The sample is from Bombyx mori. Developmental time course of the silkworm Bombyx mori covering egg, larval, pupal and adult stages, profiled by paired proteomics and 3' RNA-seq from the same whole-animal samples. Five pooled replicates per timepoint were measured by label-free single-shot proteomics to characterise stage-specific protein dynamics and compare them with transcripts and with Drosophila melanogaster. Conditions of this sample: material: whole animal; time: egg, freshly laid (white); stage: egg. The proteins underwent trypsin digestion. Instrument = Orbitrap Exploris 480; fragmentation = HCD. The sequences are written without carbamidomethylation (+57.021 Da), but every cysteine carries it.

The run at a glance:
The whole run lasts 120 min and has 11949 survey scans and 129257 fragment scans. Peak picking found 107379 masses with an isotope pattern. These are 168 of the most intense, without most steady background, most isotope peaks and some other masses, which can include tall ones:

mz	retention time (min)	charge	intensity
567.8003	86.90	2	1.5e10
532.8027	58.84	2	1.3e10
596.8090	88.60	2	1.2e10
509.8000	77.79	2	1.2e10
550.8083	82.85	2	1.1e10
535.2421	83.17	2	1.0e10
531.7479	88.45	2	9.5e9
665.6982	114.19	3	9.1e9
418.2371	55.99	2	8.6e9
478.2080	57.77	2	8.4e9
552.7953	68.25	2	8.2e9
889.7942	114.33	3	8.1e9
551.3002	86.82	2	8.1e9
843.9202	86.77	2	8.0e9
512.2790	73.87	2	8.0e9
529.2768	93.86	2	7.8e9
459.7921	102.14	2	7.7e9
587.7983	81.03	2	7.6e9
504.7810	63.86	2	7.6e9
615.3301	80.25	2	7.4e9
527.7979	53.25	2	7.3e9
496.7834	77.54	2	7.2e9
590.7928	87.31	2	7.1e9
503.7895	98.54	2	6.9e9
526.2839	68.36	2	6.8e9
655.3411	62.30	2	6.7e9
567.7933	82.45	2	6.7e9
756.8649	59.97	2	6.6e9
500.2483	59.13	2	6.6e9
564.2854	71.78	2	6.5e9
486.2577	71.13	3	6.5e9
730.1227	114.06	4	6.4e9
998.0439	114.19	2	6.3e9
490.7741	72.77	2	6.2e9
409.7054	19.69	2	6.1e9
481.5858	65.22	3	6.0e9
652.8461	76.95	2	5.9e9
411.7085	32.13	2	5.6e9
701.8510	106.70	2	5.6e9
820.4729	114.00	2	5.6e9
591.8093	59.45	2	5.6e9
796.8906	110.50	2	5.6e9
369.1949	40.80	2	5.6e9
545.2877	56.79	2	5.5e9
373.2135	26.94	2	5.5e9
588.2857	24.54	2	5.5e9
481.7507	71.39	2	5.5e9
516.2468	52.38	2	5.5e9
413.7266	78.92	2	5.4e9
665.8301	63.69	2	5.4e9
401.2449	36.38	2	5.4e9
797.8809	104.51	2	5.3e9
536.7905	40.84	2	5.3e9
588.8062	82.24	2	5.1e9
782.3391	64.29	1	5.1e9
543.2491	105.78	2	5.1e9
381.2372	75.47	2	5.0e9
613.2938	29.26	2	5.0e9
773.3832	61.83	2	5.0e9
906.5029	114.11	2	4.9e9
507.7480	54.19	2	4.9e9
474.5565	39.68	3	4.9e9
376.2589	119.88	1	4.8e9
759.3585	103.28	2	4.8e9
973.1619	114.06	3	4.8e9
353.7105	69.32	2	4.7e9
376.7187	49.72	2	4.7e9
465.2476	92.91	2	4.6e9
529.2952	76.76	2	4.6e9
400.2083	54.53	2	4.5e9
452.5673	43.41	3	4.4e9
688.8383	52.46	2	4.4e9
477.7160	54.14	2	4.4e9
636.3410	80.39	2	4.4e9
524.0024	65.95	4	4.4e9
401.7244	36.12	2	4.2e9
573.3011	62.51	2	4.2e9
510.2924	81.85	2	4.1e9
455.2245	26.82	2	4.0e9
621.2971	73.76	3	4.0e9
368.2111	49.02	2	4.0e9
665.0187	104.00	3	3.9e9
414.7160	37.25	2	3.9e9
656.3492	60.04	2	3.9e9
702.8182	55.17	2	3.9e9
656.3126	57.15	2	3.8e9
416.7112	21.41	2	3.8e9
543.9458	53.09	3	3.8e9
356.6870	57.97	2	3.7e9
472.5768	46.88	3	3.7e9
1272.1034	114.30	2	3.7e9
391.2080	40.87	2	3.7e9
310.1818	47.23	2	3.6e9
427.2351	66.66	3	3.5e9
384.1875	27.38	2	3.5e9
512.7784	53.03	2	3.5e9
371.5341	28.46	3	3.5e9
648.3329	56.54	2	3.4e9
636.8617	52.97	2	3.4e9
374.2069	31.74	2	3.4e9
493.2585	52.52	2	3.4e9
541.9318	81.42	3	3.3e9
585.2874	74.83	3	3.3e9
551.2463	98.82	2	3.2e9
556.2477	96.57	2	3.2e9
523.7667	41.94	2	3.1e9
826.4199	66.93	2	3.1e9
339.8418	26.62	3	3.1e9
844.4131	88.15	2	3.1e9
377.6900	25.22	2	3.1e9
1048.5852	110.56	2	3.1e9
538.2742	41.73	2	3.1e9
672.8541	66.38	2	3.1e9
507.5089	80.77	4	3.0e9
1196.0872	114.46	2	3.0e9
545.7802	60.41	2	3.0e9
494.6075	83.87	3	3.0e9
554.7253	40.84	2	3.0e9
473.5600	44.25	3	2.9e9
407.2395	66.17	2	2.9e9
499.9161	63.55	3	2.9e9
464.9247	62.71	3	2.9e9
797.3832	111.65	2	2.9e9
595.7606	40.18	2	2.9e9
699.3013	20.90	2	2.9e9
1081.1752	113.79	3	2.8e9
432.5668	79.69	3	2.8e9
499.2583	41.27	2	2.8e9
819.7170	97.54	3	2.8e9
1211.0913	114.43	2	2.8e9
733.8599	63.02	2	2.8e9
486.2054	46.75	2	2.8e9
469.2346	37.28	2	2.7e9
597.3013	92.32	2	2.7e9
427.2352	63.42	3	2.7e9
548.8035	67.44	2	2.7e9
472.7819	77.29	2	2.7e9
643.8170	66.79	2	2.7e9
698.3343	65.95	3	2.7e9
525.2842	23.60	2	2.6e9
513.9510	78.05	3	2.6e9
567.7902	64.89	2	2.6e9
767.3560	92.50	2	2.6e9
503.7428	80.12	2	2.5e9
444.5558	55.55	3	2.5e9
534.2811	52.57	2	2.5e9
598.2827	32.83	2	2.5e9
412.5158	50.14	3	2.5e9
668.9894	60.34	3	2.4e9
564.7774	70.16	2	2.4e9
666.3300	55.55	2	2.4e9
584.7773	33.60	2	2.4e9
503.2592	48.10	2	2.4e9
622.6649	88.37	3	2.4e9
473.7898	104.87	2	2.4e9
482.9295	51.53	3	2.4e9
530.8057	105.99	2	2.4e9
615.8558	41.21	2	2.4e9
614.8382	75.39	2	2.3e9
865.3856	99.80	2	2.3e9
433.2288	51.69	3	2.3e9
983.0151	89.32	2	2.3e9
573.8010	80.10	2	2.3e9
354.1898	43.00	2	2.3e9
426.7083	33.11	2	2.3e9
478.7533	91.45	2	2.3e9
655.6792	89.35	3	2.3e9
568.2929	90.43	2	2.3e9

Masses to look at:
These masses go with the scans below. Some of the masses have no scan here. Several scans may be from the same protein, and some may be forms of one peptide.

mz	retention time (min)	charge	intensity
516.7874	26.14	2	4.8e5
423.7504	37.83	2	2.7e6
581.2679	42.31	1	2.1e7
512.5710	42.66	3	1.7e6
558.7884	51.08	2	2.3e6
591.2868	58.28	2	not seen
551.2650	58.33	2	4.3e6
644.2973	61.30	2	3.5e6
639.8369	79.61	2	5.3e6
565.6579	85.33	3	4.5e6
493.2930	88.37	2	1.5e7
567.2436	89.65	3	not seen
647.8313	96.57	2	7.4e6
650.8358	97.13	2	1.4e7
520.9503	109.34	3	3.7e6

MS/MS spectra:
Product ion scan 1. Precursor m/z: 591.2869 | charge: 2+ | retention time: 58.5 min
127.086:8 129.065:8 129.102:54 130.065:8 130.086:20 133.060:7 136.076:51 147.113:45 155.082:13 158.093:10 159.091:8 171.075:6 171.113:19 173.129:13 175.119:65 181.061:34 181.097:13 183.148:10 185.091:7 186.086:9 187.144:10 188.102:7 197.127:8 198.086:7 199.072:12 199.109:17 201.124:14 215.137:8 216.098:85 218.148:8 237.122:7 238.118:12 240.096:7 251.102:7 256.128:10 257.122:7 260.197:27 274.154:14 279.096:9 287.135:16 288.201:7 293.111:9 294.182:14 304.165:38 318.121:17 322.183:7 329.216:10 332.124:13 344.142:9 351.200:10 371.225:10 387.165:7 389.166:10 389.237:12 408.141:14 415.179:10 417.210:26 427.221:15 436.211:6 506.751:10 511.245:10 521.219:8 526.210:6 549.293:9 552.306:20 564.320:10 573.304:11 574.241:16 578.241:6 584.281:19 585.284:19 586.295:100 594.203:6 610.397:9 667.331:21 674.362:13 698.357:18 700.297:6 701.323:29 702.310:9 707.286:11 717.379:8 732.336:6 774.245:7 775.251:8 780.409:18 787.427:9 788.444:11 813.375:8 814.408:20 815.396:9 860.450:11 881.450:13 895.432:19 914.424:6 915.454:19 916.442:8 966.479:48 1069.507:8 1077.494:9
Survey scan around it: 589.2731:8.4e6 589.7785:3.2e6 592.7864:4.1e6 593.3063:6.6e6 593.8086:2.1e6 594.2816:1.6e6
Matches:
  SQADIDYELK 99%
Matched peaks: 129.102 y1-18; 130.086 y1-17; 136.076 imm(Y); 147.113 y1; 188.102 a2; 198.086 b2-18; 199.072 b2-17; 216.098 b2; 260.197 y2; 287.135 b3; 371.225 y3-18; 389.237 y3; 408.141 int(DYE); 415.179 int(ADID); 552.306 y4; 667.331 y5; 780.409 y6; 966.479 y8
Probably mixed in: LGPTLDPANER, 2+, precursor 591.81. Ions: 171.113 b2; 175.119 y1; 586.295 y5; 701.323 y6; 814.408 y7; 915.454 y8

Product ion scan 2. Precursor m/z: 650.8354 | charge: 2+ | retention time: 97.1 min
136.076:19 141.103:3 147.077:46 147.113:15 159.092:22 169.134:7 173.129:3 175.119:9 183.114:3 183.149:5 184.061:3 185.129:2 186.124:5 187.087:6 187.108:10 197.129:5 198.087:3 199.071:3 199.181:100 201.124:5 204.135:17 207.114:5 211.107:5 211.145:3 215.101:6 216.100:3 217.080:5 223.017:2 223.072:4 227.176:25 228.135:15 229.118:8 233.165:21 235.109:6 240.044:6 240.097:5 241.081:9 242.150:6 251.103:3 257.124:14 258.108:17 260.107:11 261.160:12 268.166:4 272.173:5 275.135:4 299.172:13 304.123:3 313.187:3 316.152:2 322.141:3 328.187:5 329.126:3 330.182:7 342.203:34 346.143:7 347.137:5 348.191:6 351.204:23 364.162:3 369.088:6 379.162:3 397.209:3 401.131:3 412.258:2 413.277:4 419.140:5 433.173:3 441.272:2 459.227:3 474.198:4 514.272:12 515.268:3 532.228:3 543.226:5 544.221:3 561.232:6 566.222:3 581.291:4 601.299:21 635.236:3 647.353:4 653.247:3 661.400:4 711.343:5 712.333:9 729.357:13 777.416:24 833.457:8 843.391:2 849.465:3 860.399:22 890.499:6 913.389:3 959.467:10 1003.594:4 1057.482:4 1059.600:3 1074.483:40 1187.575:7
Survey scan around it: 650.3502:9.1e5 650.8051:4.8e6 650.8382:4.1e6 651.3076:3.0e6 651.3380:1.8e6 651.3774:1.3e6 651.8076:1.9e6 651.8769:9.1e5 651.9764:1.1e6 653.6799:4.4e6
Matches:
  IIDVMQSYFGK 99%
Matched peaks: 136.076 imm(Y); 147.113 y1; 186.124 y2-18; 187.108 y2-17; 198.087 int(QS-18); 199.181 a2; 201.124 int(ID-28); 204.135 y2; 215.101 int(DV); 216.100 int(QS); 227.176 b2; 229.118 int(ID); 251.103 int(SY); 260.107 int(MQ); 328.187 int(IDV); 329.126 int(MQS-18); 342.203 b3; 346.143 int(DVM); 347.137 int(MQS); 351.204 y3; 379.162 int(QSY); 413.277 a4; 441.272 b4; 459.227 int(IDVM); 514.272 y4; 601.299 y5; 711.343 y6-18; 712.333 y6-17; 729.357 y6; 860.399 y7; 959.467 y8; 1187.575 y10
Probably mixed in: VQALLPVAESFK, 2+, precursor 651.38. Ions: 228.135 b2; 299.172 b3; 412.258 b4; 581.291 y5; 777.416 y7; 890.499 y8

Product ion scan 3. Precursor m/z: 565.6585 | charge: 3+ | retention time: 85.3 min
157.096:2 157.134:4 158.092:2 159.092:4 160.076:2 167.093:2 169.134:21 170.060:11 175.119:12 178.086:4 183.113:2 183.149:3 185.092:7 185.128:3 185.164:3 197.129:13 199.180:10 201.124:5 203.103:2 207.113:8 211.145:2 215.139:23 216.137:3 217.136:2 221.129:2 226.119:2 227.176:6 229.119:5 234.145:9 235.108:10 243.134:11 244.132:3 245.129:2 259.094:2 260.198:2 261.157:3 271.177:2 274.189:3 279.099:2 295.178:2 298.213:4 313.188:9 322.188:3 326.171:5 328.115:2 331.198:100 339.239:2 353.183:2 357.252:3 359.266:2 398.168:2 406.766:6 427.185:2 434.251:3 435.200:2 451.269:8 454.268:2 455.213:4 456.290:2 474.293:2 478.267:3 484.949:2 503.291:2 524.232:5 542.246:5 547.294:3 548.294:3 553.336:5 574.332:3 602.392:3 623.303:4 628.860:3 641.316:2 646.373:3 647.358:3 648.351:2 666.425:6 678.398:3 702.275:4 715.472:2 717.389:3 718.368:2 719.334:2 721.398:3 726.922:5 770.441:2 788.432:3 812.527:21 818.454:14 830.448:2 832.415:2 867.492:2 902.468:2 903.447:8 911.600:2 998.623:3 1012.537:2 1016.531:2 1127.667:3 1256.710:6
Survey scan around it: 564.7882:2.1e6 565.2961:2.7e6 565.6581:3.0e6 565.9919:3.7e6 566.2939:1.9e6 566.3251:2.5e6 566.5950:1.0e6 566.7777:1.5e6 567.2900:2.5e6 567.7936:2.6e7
Matches:
  IEPVEESVPLKDVIK 99%
Matched peaks: 215.139 a2; 243.134 b2; 260.198 y2; 359.266 y3; 406.766 y7^2+; 474.293 y4; 484.949 y13^3+; 602.392 y5; 628.860 y11^2+; 678.398 y12^2+; 715.472 y6; 726.922 y13^2+; 812.527 y7; 911.600 y8; 998.623 y9; 1127.667 y10; 1256.710 y11

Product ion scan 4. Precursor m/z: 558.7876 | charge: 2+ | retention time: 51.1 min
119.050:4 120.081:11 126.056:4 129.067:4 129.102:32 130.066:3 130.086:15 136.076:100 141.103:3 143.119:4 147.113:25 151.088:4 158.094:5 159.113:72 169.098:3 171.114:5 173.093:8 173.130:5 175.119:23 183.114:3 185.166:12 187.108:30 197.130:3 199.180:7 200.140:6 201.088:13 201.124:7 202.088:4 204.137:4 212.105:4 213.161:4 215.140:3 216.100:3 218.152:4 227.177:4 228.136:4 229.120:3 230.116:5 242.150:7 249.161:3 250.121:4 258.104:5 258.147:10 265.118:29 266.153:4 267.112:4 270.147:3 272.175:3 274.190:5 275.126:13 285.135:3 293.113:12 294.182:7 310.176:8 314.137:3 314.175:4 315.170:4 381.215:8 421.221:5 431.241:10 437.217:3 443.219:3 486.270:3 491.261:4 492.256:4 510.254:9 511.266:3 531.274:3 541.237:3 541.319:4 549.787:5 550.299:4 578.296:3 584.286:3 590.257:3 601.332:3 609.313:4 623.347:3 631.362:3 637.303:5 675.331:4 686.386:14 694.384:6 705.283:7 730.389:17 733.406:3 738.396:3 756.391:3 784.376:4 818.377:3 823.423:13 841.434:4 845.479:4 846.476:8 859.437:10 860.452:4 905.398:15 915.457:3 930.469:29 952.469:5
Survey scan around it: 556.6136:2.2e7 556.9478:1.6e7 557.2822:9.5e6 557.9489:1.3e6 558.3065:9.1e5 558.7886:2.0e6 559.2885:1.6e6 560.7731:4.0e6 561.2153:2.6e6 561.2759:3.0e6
Matches:
  SVAEGIEHFK 98%
Matched peaks: 120.081 imm(F); 129.102 y1-18; 130.086 y1-17; 147.113 y1; 159.113 a2; 169.098 b2-18; 187.108 b2; 258.147 b3; 294.182 y2; 431.241 y3; 437.217 int(GIEH); 549.787 parent-18^2+; 730.389 y6; 859.437 y7; 930.469 y8

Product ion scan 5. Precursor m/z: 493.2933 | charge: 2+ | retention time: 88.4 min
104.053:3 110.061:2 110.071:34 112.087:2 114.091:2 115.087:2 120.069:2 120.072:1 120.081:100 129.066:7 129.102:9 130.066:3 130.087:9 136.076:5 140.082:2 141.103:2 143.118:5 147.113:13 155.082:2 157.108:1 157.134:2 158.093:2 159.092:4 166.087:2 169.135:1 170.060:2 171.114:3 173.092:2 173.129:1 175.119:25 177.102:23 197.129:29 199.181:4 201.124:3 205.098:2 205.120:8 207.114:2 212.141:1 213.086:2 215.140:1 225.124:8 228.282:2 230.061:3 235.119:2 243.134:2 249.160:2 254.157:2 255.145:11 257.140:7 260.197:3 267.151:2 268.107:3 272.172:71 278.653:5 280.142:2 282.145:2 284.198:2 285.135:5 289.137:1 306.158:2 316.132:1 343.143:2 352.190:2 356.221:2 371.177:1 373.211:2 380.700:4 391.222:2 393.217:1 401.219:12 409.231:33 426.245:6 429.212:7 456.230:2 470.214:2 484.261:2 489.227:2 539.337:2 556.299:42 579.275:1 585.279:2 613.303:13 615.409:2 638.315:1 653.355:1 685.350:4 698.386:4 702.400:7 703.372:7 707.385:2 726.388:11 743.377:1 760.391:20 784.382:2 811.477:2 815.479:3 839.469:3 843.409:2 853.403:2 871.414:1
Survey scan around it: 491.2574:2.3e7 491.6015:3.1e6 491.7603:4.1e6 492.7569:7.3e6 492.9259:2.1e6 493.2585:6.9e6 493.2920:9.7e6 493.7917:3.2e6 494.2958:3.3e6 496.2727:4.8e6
Matches:
  GLLYLPGPR 45%
Matched peaks: 112.087 imm(R-17); 136.076 imm(Y); 143.118 a2; 157.108 y1-18; 158.093 y1-17; 171.114 b2; 175.119 y1; 255.145 y2-17; 272.172 y2; 284.198 b3; 426.245 y4; 539.337 y5; 702.400 y6; 811.477 b8; 815.479 y7

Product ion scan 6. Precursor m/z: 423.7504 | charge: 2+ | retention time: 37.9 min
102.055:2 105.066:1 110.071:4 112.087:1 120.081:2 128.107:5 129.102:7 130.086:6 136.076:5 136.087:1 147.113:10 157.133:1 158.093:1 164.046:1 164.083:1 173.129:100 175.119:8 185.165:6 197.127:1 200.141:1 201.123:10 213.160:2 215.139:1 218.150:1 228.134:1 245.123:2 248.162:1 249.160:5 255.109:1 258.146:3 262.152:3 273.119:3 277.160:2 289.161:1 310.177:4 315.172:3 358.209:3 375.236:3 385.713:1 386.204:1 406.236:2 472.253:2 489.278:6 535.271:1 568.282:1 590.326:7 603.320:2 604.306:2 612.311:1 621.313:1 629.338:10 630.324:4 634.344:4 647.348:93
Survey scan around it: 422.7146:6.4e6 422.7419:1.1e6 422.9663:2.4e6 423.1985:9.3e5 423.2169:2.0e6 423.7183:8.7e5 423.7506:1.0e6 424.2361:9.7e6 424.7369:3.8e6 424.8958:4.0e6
Matches:
  LVVEASTK 90%
Matched peaks: 102.055 imm(E); 129.102 y1-18; 130.086 y1-17; 147.113 y1; 185.165 a2; 213.160 b2; 248.162 y2; 358.209 y7-18^2+; 406.236 y4; 535.271 y5; 634.344 y6

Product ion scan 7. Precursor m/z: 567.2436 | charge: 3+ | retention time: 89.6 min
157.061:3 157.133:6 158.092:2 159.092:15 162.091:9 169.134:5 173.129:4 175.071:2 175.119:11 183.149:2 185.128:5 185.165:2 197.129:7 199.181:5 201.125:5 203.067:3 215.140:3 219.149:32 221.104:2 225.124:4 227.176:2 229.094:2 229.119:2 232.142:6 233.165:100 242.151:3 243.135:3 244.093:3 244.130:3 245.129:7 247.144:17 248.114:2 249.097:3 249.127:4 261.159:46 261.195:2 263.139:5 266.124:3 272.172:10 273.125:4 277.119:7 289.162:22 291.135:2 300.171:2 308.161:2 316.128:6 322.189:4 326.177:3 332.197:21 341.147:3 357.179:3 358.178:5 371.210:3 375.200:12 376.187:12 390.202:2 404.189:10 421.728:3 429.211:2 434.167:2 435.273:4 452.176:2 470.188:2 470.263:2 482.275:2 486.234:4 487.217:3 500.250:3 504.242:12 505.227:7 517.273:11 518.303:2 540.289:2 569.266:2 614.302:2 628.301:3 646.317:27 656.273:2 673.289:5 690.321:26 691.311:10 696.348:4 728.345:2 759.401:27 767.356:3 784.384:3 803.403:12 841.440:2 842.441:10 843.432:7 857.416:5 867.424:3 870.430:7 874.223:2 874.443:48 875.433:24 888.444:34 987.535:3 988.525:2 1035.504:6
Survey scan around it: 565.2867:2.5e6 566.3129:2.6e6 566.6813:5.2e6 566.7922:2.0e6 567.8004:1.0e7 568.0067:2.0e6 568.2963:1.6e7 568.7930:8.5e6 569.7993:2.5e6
Matches: unknown

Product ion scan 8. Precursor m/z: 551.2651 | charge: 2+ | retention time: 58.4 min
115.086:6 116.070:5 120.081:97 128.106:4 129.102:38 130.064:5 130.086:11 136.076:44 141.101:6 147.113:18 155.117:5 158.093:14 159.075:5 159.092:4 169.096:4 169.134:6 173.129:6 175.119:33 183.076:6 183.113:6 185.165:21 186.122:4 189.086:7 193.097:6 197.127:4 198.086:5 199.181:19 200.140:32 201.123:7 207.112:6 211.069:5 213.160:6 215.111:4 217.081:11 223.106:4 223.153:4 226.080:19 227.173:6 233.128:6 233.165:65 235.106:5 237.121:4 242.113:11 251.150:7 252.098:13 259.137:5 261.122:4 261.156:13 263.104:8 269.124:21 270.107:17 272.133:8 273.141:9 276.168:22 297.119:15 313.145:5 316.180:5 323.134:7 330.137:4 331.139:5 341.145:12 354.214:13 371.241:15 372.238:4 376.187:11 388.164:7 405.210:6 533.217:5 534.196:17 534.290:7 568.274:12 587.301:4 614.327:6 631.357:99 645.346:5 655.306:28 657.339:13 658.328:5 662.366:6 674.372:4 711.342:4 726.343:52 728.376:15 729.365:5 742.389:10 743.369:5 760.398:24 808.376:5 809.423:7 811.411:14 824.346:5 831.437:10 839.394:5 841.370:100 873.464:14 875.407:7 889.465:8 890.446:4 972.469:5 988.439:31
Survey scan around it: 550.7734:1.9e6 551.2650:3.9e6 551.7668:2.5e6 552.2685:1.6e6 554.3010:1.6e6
Matches:
  LFDASYETR 99%
Matched peaks: 120.081 imm(F); 136.076 imm(Y); 158.093 y1-17; 175.119 y1; 233.165 a2; 259.137 y2-17; 276.168 y2; 376.187 b3; 405.210 y3; 568.274 y4; 655.306 y5; 726.343 y6; 824.346 y7-17; 841.370 y7; 988.439 y8

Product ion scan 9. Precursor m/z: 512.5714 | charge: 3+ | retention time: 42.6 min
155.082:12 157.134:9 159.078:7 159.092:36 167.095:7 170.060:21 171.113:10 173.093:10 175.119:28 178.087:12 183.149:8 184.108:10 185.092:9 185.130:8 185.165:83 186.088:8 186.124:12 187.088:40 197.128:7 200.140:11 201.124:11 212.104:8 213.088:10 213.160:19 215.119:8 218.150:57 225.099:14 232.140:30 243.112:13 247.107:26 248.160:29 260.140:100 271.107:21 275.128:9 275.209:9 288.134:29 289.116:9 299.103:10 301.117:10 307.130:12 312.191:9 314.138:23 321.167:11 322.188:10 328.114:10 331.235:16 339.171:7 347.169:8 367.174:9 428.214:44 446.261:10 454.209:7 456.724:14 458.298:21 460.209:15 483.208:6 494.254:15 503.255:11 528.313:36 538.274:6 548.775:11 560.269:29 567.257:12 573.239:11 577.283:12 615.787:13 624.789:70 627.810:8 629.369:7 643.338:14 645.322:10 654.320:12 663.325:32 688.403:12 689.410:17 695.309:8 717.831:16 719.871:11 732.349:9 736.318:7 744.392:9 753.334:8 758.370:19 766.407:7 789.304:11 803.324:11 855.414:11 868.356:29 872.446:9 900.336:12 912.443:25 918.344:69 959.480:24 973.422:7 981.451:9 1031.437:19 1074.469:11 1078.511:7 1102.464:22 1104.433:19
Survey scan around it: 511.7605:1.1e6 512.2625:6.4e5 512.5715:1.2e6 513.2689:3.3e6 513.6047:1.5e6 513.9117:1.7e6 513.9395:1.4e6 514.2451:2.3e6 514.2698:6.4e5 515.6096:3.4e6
Matches:
  TWESERGEDDLAK 99%
Matched peaks: 159.092 imm(W); 200.140 y2-18; 201.124 y2-17; 215.119 y4-17^2+; 218.150 y2; 260.140 a2; 288.134 b2; 331.235 y3; 446.261 y4; 560.269 y10^2+; 615.787 y11-18^2+; 624.789 y11^2+; 695.309 b12^2+; 717.831 y12^2+
Probably mixed in: LGPDDPNVAK, 2+, precursor 513.27. Ions: 171.113 b2; 528.313 y5; 643.338 y6; 758.370 y7; 912.443 y9

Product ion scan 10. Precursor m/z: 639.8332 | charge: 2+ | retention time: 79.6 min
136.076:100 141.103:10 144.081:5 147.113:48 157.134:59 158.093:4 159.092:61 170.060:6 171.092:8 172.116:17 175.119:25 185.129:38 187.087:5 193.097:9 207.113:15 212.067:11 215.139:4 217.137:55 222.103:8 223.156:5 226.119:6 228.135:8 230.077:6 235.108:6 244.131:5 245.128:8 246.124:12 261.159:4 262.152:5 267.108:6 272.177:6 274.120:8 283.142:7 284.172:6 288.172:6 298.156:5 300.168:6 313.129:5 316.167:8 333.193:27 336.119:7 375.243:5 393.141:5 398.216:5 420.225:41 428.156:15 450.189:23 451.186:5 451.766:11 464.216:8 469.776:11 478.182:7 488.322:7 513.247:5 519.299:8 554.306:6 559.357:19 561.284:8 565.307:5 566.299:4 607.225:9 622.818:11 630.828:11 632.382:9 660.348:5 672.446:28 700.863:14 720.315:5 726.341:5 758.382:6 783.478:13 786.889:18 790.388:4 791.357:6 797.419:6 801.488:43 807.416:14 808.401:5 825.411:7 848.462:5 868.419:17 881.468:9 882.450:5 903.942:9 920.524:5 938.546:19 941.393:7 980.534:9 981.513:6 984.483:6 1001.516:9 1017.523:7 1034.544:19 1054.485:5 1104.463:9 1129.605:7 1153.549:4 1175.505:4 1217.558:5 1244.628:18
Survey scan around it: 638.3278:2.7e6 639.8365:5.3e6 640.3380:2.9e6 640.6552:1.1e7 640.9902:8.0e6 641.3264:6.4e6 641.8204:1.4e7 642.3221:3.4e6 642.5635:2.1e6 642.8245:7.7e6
Matches:
  MIGGLFVYNHK 90%
Matched peaks: 136.076 imm(Y); 147.113 y1; 217.137 a2; 228.135 int(IGG); 284.172 y2; 398.216 y3; 561.284 y4; 630.828 parent-18^2+; 660.348 y5; 790.388 y6-17; 807.416 y6; 881.468 b8; 1017.523 y9-17; 1034.544 y9

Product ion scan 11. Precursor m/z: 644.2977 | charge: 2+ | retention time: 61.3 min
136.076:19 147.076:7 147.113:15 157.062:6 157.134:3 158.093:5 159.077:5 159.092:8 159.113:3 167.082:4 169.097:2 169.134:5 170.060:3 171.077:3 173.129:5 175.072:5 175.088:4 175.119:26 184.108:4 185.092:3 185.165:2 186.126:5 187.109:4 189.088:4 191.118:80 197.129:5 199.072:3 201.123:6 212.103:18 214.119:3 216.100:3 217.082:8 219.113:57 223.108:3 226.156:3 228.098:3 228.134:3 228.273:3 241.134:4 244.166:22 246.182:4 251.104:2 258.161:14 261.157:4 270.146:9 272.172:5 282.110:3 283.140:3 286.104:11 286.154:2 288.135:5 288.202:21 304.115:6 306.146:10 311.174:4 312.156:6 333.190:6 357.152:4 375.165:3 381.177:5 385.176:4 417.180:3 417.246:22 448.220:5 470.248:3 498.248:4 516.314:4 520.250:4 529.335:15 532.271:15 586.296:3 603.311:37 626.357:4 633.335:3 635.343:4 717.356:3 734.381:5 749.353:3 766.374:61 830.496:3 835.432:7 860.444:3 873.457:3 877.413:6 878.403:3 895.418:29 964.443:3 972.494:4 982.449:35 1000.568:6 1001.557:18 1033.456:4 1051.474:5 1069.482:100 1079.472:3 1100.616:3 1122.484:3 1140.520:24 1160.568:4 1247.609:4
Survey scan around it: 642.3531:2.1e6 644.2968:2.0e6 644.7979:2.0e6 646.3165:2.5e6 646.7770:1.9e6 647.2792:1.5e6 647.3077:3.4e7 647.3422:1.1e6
Matches:
  FASSEYADELR 99%
Matched peaks: 136.076 imm(Y); 147.076 int(SS-28); 157.062 int(SS-18); 158.093 y1-17; 159.077 int(AS); 175.072 int(SS); 175.119 y1; 189.088 int(SE-28); 191.118 a2; 199.072 int(SE-18); 217.082 int(SE); 219.113 b2; 286.104 int(SSE-18); 288.135 b3-18; 288.202 y2; 304.115 int(SSE); 306.146 b3; 375.165 b4-18; 417.246 y3; 532.271 y4; 603.311 y5; 749.353 y6-17; 766.374 y6; 877.413 y7-18; 895.418 y7; 964.443 y8-18; 982.449 y8; 1051.474 y9-18; 1069.482 y9; 1140.520 y10

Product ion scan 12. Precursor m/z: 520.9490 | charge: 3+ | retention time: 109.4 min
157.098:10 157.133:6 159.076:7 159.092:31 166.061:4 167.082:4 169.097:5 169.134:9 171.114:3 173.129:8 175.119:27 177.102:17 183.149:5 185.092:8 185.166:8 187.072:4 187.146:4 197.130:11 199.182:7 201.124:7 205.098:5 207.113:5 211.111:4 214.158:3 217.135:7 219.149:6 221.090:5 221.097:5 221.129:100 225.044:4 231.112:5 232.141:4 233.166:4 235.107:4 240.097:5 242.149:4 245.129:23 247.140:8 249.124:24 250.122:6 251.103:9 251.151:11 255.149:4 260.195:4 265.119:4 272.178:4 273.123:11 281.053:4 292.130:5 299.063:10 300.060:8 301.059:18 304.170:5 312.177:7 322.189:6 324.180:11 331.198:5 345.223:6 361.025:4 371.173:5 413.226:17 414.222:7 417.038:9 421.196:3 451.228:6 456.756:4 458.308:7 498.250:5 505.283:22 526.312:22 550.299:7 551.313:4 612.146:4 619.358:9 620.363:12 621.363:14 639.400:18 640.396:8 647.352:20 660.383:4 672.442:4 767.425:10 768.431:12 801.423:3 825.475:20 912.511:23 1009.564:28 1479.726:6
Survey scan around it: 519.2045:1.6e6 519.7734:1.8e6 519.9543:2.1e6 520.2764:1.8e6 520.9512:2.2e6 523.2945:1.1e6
Matches:
  TFVGFPSWLLTHR 99%
Matched peaks: 157.098 int(VG); 159.092 imm(W); 167.082 int(PS-18); 175.119 y1; 177.102 int(GF-28); 185.092 int(PS); 205.098 int(GF); 207.113 y3^2+; 217.135 int(FP-28); 221.129 a2; 231.112 b2-18; 245.129 int(FP); 249.124 b2; 255.149 y4-17^2+; 312.177 y2; 371.173 int(PSW); 413.226 y3; 456.756 y7^2+; 505.283 y8^2+; 526.312 y4; 639.400 y5; 825.475 y6; 912.511 y7; 1009.564 y8

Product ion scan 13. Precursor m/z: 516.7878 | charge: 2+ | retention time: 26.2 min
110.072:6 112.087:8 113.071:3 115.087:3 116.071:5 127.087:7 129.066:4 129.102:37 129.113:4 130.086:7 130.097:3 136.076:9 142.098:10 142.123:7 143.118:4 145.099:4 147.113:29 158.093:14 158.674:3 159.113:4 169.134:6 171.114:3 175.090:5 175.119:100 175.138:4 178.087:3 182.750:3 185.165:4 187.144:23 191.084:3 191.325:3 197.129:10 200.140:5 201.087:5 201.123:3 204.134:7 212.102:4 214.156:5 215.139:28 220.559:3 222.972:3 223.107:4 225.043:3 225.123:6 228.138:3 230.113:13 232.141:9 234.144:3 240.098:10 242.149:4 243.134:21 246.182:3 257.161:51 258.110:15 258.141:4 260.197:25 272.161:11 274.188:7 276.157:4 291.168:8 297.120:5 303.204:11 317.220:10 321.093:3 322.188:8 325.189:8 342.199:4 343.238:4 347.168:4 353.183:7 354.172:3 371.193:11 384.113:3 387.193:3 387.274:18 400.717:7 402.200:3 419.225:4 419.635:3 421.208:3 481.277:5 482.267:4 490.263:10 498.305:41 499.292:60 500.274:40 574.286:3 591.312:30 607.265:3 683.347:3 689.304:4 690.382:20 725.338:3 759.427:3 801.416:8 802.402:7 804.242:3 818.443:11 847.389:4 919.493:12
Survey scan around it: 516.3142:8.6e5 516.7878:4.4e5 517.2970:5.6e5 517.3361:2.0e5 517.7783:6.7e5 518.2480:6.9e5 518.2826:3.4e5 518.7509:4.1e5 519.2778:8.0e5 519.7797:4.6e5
Matches:
  ITQVTAQGSK 99%
Matched peaks: 129.102 y1-18; 130.086 y1-17; 147.113 y1; 187.144 a2; 197.129 b2-18; 215.139 b2; 234.144 y2; 272.161 int(VTA); 291.168 y3; 325.189 b3-18; 400.717 y8-18^2+; 402.200 y4-17; 419.225 y4; 490.263 y5; 574.286 y6-17; 591.312 y6; 690.382 y7; 801.416 y8-17; 818.443 y8; 919.493 y9

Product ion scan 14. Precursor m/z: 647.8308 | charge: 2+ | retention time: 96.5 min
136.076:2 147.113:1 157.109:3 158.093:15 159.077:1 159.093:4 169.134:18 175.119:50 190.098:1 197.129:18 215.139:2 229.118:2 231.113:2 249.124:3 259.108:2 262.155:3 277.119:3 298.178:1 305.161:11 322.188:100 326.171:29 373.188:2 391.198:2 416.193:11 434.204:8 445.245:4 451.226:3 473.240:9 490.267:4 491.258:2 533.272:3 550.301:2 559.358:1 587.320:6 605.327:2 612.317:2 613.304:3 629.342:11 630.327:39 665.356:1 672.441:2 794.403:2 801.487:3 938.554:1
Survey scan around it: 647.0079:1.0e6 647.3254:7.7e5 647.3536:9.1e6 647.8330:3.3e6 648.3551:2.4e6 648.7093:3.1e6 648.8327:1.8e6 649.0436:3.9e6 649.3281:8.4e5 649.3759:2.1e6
Matches:
  ELAWEVDYIR via the M+1 peak 30%
Matched peaks: 136.076 imm(Y); 157.109 y1-18; 158.093 y1-17; 159.093 imm(W); 175.119 y1; 215.139 a2; 665.356 y5; 794.403 y6

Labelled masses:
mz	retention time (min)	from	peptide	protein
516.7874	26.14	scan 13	ITQVTAQGSK	DUF4789 domain-containing protein (A0A8R2DKY7)
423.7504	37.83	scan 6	LVVEASTK	ABC1 atypical kinase-like domain-containing protein (A0A8R2R5F2)
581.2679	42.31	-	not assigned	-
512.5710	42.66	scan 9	TWESERGEDDLAK	Tetratricopeptide repeat protein 14 homolog (A0A8R2AIW7)
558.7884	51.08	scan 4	SVAEGIEHFK	Tetratricopeptide repeat protein 14 homolog (A0A8R2AIW7)
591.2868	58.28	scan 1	SQADIDYELK	Tetratricopeptide repeat protein 14 homolog (A0A8R2AIW7)
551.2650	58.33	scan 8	LFDASYETR	ABC1 atypical kinase-like domain-containing protein (A0A8R2R5F2)
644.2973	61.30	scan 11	FASSEYADELR	Tetratricopeptide repeat protein 14 homolog (A0A8R2AIW7)
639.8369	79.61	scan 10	MIGGLFVYNHK	MHD domain-containing protein (A0A8R2LWQ7)
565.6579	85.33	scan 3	IEPVEESVPLKDVIK	Nucleoporin Nup159/Nup146 N-terminal domain-containing protein (A0A8R1WKP7)
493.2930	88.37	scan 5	GLLYLPGPR (only a guess)	DUF4789 domain-containing protein (A0A8R2DKY7), if the peptide is right
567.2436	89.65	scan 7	not assigned	-
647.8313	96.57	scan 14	ELAWEVDYIR via the M+1 peak (only a guess)	ABC1 atypical kinase-like domain-containing protein (A0A8R2R5F2), if the peptide is right
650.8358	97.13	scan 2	IIDVMQSYFGK	MHD domain-containing protein (A0A8R2LWQ7)
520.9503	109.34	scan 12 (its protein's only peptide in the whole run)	TFVGFPSWLLTHR	Neprilysin-4-like (A0A8R2AQJ1) (rests on one peptide)

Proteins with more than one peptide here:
- Scans 1, 4, 9 and 11: 4 peptides of Tetratricopeptide repeat protein 14 homolog (A0A8R2AIW7). These scans cover residues 24-36, 291-301, 312-321 and 583-592 of its 1163 residues.
- Scans 2 and 10: 2 peptides of MHD domain-containing protein (A0A8R2LWQ7). These scans cover residues 1-11 and 85-95 of its 440 residues.
- Scans 6 and 8: 2 peptides of ABC1 atypical kinase-like domain-containing protein (A0A8R2R5F2). These scans cover residues 16-23 and 448-456 of its 640 residues. Scan 14 may belong here too.